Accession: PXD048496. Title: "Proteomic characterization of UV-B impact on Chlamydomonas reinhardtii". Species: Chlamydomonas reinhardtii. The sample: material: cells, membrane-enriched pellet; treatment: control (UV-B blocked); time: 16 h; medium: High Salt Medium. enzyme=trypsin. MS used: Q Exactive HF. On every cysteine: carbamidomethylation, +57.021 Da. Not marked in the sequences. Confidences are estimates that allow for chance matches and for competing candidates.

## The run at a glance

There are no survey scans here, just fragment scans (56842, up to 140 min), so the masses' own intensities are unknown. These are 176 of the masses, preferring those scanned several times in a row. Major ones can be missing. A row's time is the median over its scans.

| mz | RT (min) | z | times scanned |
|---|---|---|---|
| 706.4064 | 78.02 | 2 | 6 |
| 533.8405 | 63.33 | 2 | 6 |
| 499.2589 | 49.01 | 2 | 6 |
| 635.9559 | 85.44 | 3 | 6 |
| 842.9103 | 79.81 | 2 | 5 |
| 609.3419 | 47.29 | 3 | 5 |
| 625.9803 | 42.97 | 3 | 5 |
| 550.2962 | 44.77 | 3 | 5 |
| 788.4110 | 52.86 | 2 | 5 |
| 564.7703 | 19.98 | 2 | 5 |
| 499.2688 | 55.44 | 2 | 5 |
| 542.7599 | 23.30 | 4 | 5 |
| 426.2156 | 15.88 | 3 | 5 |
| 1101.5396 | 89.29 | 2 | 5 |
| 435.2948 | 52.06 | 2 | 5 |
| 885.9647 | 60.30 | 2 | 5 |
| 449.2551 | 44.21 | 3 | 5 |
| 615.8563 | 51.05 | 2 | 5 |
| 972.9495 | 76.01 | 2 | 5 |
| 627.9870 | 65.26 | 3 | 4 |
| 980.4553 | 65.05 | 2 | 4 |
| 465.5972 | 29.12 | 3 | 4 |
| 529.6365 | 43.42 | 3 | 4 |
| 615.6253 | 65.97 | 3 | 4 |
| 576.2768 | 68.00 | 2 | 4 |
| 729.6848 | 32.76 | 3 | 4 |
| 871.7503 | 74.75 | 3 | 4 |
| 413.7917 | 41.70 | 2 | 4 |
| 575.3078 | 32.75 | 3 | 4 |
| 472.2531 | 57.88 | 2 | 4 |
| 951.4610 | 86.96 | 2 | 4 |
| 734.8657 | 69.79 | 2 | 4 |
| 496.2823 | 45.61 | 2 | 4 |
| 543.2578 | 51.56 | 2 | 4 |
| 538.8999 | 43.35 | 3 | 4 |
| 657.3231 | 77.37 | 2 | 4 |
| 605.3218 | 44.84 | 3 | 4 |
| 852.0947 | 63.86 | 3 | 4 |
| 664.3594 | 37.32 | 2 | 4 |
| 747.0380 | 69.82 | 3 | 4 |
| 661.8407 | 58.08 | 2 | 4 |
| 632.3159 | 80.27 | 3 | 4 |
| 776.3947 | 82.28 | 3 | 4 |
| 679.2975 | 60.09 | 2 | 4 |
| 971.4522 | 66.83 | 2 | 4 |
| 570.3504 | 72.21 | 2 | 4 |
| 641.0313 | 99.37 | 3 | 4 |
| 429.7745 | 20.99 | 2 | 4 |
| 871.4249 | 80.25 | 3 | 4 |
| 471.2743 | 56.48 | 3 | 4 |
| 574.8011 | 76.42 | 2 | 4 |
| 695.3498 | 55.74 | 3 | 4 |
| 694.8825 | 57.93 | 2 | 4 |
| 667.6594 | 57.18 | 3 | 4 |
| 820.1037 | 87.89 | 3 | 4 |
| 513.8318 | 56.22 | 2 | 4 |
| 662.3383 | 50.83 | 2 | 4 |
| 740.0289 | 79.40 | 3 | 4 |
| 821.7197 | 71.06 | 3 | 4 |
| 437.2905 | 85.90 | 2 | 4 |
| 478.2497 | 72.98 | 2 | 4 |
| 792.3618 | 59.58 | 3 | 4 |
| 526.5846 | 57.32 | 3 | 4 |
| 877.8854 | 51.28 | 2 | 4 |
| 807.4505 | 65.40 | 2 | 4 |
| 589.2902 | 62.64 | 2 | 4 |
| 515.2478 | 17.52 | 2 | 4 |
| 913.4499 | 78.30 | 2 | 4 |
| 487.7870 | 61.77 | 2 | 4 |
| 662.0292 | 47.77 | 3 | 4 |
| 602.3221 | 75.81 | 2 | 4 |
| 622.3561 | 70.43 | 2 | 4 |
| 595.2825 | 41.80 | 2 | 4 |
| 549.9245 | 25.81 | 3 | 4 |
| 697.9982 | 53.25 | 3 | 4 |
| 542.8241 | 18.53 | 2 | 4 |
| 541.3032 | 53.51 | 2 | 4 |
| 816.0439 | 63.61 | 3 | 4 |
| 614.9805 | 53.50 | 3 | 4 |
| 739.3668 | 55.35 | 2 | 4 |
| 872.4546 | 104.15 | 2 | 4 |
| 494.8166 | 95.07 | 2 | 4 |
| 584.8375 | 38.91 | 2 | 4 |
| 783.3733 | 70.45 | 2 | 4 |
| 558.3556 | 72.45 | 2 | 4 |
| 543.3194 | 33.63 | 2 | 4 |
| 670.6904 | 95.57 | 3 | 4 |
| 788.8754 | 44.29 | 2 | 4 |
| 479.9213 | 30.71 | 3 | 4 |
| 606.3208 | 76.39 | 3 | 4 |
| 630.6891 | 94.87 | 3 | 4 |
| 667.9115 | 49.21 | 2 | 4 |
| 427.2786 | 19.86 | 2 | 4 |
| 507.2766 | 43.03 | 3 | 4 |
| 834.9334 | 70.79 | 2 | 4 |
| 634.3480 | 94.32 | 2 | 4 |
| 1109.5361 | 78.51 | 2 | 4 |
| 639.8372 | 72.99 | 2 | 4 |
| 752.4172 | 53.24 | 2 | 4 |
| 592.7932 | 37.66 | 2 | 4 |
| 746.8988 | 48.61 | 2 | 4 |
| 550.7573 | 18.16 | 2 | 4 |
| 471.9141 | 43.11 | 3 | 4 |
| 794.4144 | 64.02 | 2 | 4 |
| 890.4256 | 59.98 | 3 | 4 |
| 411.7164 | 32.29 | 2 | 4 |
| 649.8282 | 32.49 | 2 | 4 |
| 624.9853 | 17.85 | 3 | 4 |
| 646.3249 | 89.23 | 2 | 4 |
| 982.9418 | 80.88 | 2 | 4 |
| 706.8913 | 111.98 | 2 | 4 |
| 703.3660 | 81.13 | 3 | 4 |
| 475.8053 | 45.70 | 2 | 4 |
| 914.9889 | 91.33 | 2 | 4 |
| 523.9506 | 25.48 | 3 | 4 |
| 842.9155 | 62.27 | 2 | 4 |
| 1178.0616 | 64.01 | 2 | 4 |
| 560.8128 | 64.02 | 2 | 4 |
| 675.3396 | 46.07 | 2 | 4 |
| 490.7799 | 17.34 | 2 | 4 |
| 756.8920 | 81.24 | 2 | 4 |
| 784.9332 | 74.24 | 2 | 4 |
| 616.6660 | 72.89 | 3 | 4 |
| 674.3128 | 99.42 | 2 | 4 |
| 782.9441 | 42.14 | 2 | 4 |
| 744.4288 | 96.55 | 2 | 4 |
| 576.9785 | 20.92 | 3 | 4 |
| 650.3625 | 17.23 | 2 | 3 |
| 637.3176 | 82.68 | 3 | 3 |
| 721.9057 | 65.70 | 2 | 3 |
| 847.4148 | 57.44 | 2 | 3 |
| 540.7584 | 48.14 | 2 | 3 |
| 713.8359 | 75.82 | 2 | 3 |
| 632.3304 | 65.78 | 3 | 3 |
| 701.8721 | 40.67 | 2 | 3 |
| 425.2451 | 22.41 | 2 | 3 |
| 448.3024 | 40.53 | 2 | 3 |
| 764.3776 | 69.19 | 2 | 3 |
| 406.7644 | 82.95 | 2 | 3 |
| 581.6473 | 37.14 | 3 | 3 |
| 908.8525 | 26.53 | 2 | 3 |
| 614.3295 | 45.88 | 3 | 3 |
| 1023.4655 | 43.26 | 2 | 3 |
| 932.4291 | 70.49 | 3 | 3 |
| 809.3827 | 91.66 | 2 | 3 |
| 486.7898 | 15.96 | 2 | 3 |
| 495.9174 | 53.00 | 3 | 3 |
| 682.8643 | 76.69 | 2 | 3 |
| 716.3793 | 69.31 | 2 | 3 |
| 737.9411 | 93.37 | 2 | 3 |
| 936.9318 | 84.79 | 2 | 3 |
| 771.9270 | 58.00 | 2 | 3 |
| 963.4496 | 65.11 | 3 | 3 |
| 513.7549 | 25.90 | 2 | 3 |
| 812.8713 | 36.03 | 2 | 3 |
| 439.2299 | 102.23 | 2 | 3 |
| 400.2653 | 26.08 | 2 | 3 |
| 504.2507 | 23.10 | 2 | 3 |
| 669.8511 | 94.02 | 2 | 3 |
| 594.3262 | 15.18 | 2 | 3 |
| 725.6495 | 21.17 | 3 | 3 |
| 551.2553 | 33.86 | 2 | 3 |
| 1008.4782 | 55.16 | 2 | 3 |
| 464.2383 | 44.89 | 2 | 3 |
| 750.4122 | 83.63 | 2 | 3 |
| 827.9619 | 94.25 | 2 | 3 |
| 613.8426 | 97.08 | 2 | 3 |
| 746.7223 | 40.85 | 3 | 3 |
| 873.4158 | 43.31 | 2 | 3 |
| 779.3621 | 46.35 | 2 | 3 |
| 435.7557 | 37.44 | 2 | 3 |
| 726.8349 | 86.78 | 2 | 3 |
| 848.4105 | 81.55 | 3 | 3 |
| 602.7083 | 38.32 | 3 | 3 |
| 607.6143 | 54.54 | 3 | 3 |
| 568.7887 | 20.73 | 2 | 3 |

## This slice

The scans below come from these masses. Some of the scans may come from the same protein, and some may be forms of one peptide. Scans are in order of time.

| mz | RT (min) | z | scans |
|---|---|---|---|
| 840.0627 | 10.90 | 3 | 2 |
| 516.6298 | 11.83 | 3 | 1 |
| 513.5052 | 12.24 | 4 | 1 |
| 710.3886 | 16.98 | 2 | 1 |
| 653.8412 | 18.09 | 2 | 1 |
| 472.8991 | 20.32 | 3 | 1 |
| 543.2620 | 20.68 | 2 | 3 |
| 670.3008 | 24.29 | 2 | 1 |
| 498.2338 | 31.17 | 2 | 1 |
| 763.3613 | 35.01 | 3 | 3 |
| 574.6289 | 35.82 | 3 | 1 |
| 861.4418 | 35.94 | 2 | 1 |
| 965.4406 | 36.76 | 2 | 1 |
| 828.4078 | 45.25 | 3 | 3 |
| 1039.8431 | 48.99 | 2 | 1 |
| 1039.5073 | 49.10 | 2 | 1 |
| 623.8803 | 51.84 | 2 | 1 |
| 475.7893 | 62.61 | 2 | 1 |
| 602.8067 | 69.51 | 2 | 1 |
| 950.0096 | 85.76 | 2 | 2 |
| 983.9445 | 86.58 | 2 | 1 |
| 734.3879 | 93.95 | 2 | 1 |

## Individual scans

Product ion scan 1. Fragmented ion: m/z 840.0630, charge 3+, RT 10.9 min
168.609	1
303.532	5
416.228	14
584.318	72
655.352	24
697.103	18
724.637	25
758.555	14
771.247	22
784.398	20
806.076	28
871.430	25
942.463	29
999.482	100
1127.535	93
Assignments: 999.482 y11, 1127.535 y13, 584.318 y6, 942.463 y10, 871.430 y9, 655.352 y7, 784.398 y8, 416.228 y4
ID: SKGGSGSAPSASTSASAGAGASEAPAPSGR
Confidence in the match: 90%

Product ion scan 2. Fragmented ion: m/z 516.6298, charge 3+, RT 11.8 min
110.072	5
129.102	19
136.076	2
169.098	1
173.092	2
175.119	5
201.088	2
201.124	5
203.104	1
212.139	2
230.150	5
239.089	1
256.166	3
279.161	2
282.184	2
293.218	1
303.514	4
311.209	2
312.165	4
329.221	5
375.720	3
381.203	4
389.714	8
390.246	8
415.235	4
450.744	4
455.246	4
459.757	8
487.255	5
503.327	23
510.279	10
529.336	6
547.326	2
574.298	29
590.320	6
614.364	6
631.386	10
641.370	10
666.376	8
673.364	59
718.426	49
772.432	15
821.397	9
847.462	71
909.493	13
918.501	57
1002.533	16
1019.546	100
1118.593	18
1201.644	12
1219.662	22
Assignments: 1019.546 y9, 847.462 y7, 918.501 y8, 718.426 y6, 503.327 y4, 1219.662 y11, 1002.533 y9-NH3, 1201.644 y11-H2O, 631.386 y5, 510.279 y9++, 459.757 y8++, 390.246 y3, 614.364 y5-NH3, 529.336 b5, 201.124 internal-VT, 230.150 b2, 175.119 y1, 329.221 b3, 415.235 y7-H2O++, 450.744 b9-NH3++, 256.166 b5-H2O++, 173.092 internal-TA, 311.209 b3-H2O, 212.139 b2-H2O, 201.088 internal-AE
ID: TKVTVTAESQLSKR
Confidence in the match: 99%

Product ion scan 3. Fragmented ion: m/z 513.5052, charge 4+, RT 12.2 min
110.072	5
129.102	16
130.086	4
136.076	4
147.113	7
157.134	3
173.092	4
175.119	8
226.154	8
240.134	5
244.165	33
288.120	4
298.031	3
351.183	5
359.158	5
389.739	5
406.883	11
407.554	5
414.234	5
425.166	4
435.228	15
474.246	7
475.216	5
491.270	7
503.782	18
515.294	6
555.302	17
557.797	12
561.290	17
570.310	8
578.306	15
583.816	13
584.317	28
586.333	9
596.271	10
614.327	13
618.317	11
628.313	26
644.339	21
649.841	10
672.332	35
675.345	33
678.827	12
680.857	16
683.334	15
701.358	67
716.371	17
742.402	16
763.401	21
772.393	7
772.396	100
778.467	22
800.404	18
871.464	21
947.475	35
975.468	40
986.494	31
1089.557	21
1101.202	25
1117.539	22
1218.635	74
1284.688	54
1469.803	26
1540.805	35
Assignments: 1218.635 y11, 975.468 y20++, 244.165 y2, 503.782 y9++, 561.290 y10++, 555.302 internal-PRPGF, 716.371 y14++, 680.857 y13++, 129.102 y1-H2O, 406.883 y11+++, 226.154 y2-H2O, 147.113 y1, 359.158 b4, 110.072 imm H, 240.134 internal-AAP, 288.120 b3, 130.086 y1-NH3, 173.092 b2
ID: TADASSSAAAPDAPRPGFHPK
Confidence in the match: 99%

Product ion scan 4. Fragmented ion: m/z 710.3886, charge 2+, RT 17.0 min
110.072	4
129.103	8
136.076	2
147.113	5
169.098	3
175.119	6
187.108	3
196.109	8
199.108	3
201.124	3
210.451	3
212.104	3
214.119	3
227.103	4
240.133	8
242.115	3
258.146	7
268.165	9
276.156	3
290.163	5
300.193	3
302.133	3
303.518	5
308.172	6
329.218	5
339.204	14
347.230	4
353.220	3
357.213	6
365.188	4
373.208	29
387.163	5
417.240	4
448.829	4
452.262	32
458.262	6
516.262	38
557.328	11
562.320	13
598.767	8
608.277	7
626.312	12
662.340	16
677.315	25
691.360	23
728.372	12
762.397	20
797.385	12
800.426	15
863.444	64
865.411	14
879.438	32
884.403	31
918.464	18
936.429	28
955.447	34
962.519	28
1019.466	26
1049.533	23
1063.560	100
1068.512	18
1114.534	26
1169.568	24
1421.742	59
Assignments: 1063.560 y10, 863.444 y8, 373.208 internal-TVTA, 962.519 y9, 691.360 y6, 762.397 y7, 339.204 b3-H2O, 562.320 y5, 557.328 b5, 129.103 y1-H2O, 240.133 b2-H2O, 258.146 b2, 458.262 b4, 357.213 b3, 329.218 a3, 147.113 y1, 347.230 y3, 300.193 internal-VTV, 302.133 internal-TAE
ID: (+27.99)-TKVTVTAESQLSK
Confidence in the match: 75%
Could also be: TK(+27.99)VTVTAESQLSK (confidence 15%)

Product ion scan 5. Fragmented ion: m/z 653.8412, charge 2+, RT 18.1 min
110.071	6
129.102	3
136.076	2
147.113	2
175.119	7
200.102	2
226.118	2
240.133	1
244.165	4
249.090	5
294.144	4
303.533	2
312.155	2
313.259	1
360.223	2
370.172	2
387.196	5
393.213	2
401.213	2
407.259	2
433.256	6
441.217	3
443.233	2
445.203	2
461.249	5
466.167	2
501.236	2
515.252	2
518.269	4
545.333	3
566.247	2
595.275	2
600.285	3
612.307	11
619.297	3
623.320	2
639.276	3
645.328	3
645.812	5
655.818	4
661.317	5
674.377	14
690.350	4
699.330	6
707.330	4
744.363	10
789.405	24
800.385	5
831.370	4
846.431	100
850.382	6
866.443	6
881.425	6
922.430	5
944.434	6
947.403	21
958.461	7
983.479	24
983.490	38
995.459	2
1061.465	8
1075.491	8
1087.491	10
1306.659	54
Assignments: 846.431 y8, 983.490 y9, 789.405 y7, 674.377 y6, 175.119 y1, 944.434 b9-H2O, 110.071 imm H, 433.256 a4, 461.249 b4, 518.269 b5, 645.328 parent-NH3++, 545.333 y5, 501.236 b5-NH3, 443.233 b4-H2O
ID: (-17.03)-QIVHGDETVVAR
Confidence in the match: 99%

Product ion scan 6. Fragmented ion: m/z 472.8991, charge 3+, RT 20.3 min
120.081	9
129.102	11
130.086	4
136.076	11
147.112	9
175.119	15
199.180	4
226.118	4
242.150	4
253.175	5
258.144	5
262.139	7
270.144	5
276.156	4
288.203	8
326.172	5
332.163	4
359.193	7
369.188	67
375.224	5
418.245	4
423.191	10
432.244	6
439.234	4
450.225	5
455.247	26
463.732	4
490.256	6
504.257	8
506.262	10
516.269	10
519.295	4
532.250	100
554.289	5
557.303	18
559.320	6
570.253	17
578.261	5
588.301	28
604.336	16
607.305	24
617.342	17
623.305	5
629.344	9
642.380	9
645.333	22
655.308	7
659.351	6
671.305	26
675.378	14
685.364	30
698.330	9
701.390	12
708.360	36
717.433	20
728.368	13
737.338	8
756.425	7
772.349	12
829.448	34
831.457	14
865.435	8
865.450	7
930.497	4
Assignments: 532.250 b4, 369.188 b3, 671.305 y5, 607.305 y5-CH4SO, 645.333 b5, 570.253 y4, 617.342 a5, 728.368 b6-H2O, 772.349 y6, 129.102 y1-H2O, 136.076 imm Y, 423.191 y3, 506.262 y4-CH4SO, 120.081 imm F, 147.112 y1, 504.257 a4, 359.193 y3-CH4SO, 258.144 y2-H2O, 130.086 y1-NH3, 276.156 y2
ID: RPDYITTFM(+15.99)EK
Confidence in the match: 99%

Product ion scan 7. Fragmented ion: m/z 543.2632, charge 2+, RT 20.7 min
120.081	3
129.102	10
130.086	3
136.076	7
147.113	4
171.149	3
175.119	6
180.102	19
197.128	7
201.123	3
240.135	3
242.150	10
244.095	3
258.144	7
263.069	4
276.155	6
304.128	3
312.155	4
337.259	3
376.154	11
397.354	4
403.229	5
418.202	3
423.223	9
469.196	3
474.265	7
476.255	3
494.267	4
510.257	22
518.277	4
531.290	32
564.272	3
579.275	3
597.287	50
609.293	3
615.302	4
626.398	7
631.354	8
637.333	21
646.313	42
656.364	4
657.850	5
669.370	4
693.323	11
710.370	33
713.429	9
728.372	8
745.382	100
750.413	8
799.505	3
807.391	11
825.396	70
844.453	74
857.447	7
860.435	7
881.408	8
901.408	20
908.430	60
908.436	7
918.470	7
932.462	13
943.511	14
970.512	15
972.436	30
Assignments: 825.396 y7, 597.287 y5, 710.370 y6, 972.436 y8, 510.257 y4, 807.391 y7-H2O, 376.154 b3, 129.102 y1-H2O, 423.223 y3, 258.144 y2-H2O, 908.436 y8-CH4SO, 197.128 b2-CH4SO, 276.155 y2, 147.113 y1, 312.155 b3-CH4SO, 579.275 y5-H2O, 120.081 imm F, 130.086 y1-NH3
ID: IM(+15.99)DISSFEK
Confidence in the match: 99%
Probable co-eluting peptide: AAVVVDLNER (2+, m/z 543.30): 175.119 y1, 242.150 b3, 418.202 y3, 531.290 y4, 646.313 y5, 745.382 y6, 844.453 y7

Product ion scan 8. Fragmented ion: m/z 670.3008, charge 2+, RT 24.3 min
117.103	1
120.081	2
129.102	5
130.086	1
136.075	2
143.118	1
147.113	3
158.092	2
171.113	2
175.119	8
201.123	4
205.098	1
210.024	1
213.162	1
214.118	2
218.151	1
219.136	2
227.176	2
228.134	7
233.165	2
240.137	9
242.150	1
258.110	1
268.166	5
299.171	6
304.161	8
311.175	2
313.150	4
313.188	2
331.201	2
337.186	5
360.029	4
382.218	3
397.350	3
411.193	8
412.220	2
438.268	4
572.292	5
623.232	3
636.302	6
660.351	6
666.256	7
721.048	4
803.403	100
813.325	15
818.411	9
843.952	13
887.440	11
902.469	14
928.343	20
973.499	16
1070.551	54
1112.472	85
Assignments: 1112.472 y9, 928.343 y7, 813.325 y6, 175.119 y1, 304.161 y2, 666.256 y5, 228.134 b2, 299.171 b3, 120.081 imm F, 313.188 internal-QAL, 158.092 y1-NH3
ID: VQALDFSCDER
Confidence in the match: 99%

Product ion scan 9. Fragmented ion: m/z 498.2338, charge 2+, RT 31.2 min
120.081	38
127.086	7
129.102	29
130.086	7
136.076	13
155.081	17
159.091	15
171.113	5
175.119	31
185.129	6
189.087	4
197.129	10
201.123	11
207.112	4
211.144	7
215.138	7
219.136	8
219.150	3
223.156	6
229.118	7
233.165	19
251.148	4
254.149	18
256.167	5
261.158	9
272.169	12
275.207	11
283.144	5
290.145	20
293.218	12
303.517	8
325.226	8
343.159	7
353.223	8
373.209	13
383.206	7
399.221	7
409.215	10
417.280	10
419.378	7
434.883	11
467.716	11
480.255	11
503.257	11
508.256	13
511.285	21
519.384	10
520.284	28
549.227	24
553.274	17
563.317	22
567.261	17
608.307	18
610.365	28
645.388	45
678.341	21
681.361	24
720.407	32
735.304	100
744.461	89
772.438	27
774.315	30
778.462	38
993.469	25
Assignments: 735.304 y6, 120.081 imm F, 175.119 y1, 549.227 y5, 290.145 y2, 233.165 a2, 159.091 imm W, 261.158 b2
ID: LFWSGDDR
Confidence in the match: 90%

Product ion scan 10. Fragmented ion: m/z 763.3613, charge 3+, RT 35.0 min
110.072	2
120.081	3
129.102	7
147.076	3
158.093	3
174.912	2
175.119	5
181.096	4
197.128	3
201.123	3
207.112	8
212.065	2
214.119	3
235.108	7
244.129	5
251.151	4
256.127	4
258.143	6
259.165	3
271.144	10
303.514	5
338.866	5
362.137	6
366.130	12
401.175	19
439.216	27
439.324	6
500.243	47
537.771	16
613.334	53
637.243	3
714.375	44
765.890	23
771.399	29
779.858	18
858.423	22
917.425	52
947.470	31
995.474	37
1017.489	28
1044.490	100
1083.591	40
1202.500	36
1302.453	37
Assignments: 1044.490 b10, 613.334 b5, 917.425 y7, 500.243 b4, 714.375 b6, 771.399 b7, 439.216 y3, 858.423 b8, 401.175 b3, 366.130 internal-SDY, 129.102 y1-H2O, 258.143 y2-H2O, 214.119 internal-NV
ID: REDVITGSADNNVSDYIYEK
Confidence in the match: 90%

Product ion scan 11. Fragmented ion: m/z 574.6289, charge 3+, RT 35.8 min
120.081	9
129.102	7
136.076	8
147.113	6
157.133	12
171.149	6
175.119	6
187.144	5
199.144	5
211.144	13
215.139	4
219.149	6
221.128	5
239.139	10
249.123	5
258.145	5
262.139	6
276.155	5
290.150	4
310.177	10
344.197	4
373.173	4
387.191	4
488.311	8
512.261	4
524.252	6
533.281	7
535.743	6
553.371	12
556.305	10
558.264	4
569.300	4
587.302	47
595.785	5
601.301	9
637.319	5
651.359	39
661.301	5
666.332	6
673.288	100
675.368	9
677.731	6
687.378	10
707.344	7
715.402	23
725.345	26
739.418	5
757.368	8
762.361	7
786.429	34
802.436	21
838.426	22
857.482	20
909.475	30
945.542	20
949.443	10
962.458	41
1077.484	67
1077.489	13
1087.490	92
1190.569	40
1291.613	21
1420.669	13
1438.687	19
Assignments: 587.302 y5, 962.458 y8, 1190.569 y10, 715.402 y6, 1291.613 y11, 802.436 y7, 1438.687 y12, 1077.489 y9, 1420.669 y12-H2O, 157.133 a2, 120.081 imm F, 129.102 y1-H2O, 147.113 y1, 262.139 y2, 595.785 y10++, 373.173 y3-H2O
ID: ALVFTIDCSKPVEDK
Confidence in the match: 99%

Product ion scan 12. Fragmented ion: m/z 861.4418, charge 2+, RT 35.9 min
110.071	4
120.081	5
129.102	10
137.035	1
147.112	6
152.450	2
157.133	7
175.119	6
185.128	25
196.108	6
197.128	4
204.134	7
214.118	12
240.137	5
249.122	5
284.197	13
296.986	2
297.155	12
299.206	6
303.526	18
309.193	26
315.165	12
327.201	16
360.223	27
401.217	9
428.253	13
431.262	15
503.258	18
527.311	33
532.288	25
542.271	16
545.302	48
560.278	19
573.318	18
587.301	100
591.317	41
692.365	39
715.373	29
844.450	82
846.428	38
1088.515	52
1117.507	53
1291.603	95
Same neutral mass as scan 11, in a different charge state and at about the same time. Shared peaks include scan 11's y1, y5 and y11.
Assignments: 587.301 y5, 1291.603 y11, 185.128 b2, 431.262 b4, 284.197 b3, 129.102 y1-H2O, 157.133 a2, 147.112 y1, 120.081 imm F
ID: ALVFTIDCSKPVEDK
Confidence in the match: 90%

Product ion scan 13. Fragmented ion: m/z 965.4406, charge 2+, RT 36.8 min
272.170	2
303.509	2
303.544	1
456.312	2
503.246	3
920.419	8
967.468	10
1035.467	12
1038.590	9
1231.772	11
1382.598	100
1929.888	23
Assignments: 1382.598 y12, 1035.467 y9, 920.419 y8
ID: LGEFTPSYDAESEVTER
Confidence in the match: 60%

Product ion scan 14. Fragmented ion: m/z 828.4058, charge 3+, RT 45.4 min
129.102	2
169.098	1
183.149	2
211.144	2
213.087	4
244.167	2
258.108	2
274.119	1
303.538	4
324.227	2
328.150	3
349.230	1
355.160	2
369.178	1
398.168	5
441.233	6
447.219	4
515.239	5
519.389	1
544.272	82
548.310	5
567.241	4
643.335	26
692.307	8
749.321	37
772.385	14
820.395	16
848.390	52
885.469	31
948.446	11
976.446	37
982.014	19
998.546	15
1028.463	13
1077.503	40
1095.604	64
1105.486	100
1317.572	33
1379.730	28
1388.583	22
Assignments: 1105.486 b10, 544.272 y5, 1095.604 y10, 848.390 b8, 976.446 b9, 749.321 b7, 1317.572 b12, 885.469 y8, 643.335 y6, 820.395 a8, 998.546 y9, 772.385 y7, 692.307 b6, 398.168 internal-PGQD, 548.310 y10++, 447.219 y4, 213.087 internal-PD, 324.227 internal-PLL, 211.144 internal-PL, 258.108 internal-QE, 129.102 y1-H2O, 355.160 internal-QEP, 183.149 internal-PL-CO, 169.098 internal-AP
ID: ADRDYAGVQEPDAPLLEVPGQDK
Confidence in the match: 99%

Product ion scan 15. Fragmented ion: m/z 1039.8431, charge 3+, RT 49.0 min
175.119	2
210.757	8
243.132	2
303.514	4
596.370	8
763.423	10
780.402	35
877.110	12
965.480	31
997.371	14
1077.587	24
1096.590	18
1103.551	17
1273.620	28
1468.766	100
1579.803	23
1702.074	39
Assignments: 1468.766 y13, 780.402 y6, 965.480 y8, 1579.803 y14-NH3, 243.132 y3++, 175.119 y1
ID: ESAENSSTQLNVIM(+15.99)QPVVAHGQPPTYFR selected as M+1
Confidence in the match: 60%

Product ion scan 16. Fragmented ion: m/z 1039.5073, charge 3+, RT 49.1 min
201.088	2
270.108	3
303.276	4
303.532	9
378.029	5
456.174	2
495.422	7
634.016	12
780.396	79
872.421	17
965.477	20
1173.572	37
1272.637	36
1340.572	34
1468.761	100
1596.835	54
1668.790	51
Assignments: 1468.761 y13, 780.396 y6, 1596.835 y14, 1173.572 y10, 1272.637 y11, 965.477 y8, 872.421 y15++, 270.108 b3-H2O, 201.088 internal-AE
ID: ESAENSSTQLNVIM(+15.99)QPVVAHGQPPTYFR
Confidence in the match: 90%

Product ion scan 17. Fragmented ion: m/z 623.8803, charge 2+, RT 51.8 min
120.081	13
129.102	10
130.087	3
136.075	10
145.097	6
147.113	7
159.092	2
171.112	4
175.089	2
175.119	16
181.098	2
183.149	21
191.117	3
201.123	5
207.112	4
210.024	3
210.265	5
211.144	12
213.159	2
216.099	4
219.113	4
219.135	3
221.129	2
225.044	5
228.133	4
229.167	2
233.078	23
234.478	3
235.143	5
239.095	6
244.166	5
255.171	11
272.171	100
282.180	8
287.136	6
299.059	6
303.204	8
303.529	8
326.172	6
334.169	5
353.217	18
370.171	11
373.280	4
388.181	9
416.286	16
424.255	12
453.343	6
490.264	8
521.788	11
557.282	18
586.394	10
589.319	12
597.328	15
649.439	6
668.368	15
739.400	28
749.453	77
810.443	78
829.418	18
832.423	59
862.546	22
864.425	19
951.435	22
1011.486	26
Assignments: 272.171 y2, 810.443 y8, 739.400 y7, 353.217 internal-PLAA, 175.119 y1, 668.368 y6, 597.328 y5, 424.255 internal-PLAAA, 370.171 y3-NH3, 282.180 internal-PLA, 326.172 y6-NH3++
ID: ILPLAAAPLDPR
Confidence in the match: 99%

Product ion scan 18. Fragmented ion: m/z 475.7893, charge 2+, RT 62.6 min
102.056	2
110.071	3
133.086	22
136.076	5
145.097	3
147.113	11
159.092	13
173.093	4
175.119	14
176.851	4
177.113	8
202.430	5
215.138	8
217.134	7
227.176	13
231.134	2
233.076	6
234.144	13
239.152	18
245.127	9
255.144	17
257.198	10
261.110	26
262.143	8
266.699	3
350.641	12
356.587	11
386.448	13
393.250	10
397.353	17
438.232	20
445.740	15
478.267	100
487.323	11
Assignments: 478.267 y4, 227.176 b2, 234.144 y2, 147.113 y1
ID: IIVFPFSK
Confidence in the match: 85%

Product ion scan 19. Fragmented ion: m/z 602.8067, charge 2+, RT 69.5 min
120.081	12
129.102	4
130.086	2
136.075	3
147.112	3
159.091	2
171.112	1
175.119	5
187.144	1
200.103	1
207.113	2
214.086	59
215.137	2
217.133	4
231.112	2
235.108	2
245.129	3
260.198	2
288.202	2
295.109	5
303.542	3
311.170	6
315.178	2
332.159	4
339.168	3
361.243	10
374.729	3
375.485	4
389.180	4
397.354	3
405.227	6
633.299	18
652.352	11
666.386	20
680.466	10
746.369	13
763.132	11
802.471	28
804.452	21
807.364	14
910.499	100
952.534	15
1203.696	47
Assignments: 910.499 y8, 666.386 y6, 120.081 imm F, 361.243 y3, 295.109 b2, 332.159 internal-PFS, 129.102 y1-H2O, 147.112 y1, 260.198 y2, 231.112 b2-CH4SO, 130.086 y1-NH3
ID: FM(+15.99)PFSFATLK
Confidence in the match: 99%

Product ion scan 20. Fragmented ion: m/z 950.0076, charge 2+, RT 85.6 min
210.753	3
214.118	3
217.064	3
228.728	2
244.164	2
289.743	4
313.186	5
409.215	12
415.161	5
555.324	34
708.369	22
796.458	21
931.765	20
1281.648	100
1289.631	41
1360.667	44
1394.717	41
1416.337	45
Assignments: 1360.667 y13, 1289.631 y12, 555.324 y5, 796.458 y8, 313.186 b3, 214.118 b2
ID: NVVLLACDAFGALPPVSR
Confidence in the match: 90%

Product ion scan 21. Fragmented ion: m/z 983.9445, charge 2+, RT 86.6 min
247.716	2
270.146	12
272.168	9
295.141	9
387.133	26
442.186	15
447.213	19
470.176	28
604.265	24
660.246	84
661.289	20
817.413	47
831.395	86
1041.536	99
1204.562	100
Assignments: 1204.562 y11, 817.413 y7, 470.176 b5-H2O, 387.133 b4, 447.213 y4
ID: (-17.03)-QAGM(+15.99)TQFGSGWAWLNADK
Confidence in the match: 60%

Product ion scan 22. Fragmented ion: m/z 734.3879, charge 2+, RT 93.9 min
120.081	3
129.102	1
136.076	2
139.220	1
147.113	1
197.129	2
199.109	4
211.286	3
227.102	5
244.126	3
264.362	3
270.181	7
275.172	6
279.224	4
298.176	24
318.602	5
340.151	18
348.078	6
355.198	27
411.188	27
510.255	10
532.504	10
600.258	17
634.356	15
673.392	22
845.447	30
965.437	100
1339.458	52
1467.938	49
Assignments: 845.447 y9, 411.188 b4, 673.392 y7, 340.151 b3, 510.255 b5, 270.181 internal-VLG, 197.129 a2, 147.113 y1, 129.102 y1-H2O
ID: (-17.03)-QIDAVLGDLGADAVK
Confidence in the match: 90%

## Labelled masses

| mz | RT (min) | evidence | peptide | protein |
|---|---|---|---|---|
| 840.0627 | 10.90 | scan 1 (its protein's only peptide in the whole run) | SKGGSGSAPSASTSASAGAGASEAPAPSGR | Uncharacterized protein (A0A2K3D2L5) (rests on one peptide) |
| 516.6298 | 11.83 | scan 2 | TKVTVTAESQLSKR | Large ribosomal subunit protein eL22 (A8JI94) |
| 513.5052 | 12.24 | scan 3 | TADASSSAAAPDAPRPGFHPK | tRNA pseudouridine(55) synthase (A0A2K3CU80) |
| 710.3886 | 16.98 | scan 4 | (+27.99)-TKVTVTAESQLSK (site uncertain) | Large ribosomal subunit protein eL22 (A8JI94) |
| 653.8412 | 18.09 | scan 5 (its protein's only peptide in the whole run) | (-17.03)-QIVHGDETVVAR | Mitochondrial carrier protein (A0A2K3E177) (rests on one peptide) |
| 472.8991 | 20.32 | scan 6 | RPDYITTFM(+15.99)EK | Superoxide dismutase (Q42683) |
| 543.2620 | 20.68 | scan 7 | IM(+15.99)DISSFEK | Large ribosomal subunit protein eL22 (A8JI94) |
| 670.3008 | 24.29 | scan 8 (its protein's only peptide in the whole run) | VQALDFSCDER | CFAP52 (rests on one peptide) |
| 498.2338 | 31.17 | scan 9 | LFWSGDDR | phenylalanine--tRNA ligase (A0A2K3E0H7) |
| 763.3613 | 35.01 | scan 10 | REDVITGSADNNVSDYIYEK | phenylalanine--tRNA ligase (A0A2K3E0H7) |
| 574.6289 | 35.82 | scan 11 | ALVFTIDCSKPVEDK | Large ribosomal subunit protein eL22 (A8JI94) |
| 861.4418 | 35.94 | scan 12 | ALVFTIDCSKPVEDK | Large ribosomal subunit protein eL22 (A8JI94) |
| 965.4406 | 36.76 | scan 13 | LGEFTPSYDAESEVTER (uncertain) | tRNA pseudouridine(55) synthase (A0A2K3CU80), if the peptide is right |
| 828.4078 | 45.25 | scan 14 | ADRDYAGVQEPDAPLLEVPGQDK | V-type proton ATPase subunit a (A8J1K0) |
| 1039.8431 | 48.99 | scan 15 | ESAENSSTQLNVIM(+15.99)QPVVAHGQPPTYFR selected as M+1 (uncertain) | V-type proton ATPase subunit a (A8J1K0), if the peptide is right |
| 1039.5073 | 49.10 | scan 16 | ESAENSSTQLNVIM(+15.99)QPVVAHGQPPTYFR | V-type proton ATPase subunit a (A8J1K0) |
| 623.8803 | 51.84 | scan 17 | ILPLAAAPLDPR | thiamine phosphate synthase (A0A2K3DGU0) |
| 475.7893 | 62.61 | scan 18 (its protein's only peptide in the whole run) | IIVFPFSK | Peptidase M11 gametolysin domain-containing protein (A0A2K3DP12) (rests on one peptide) |
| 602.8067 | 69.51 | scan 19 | FM(+15.99)PFSFATLK | V-type proton ATPase subunit a (A8J1K0) |
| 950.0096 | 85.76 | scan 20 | NVVLLACDAFGALPPVSR | phosphoenolpyruvate carboxykinase (ATP) (A8J0N7) |
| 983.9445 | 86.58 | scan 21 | (-17.03)-QAGM(+15.99)TQFGSGWAWLNADK (uncertain) | Superoxide dismutase (Q42683), if the peptide is right |
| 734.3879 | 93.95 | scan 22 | (-17.03)-QIDAVLGDLGADAVK | thiamine phosphate synthase (A0A2K3DGU0) |

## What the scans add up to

- Scans 2, 4, 7, 11 and 12: 4 peptides of Large ribosomal subunit protein eL22 (CHLRE_07g357850v5, A8JI94). These scans cover residues 18-41 and 67-80 of its 127 residues.
- Scans 9 and 10: 2 peptides of phenylalanine--tRNA ligase (CHLRE_02g079600v5, A0A2K3E0H7). These scans cover residues 70-89 and 318-325 of its 434 residues.
- Scans 14, 16 and 19: 3 peptides of V-type proton ATPase subunit a (CHLRE_09g402500v5, A8J1K0). These scans cover residues 154-176, 350-377 and 845-854 of its 862 residues. Scan 15 may belong here too.
- Scans 17 and 22: 2 peptides of thiamine phosphate synthase (CHLRE_08g365600v5, A0A2K3DGU0). These scans cover residues 544-555 and 676-690 of its 1175 residues.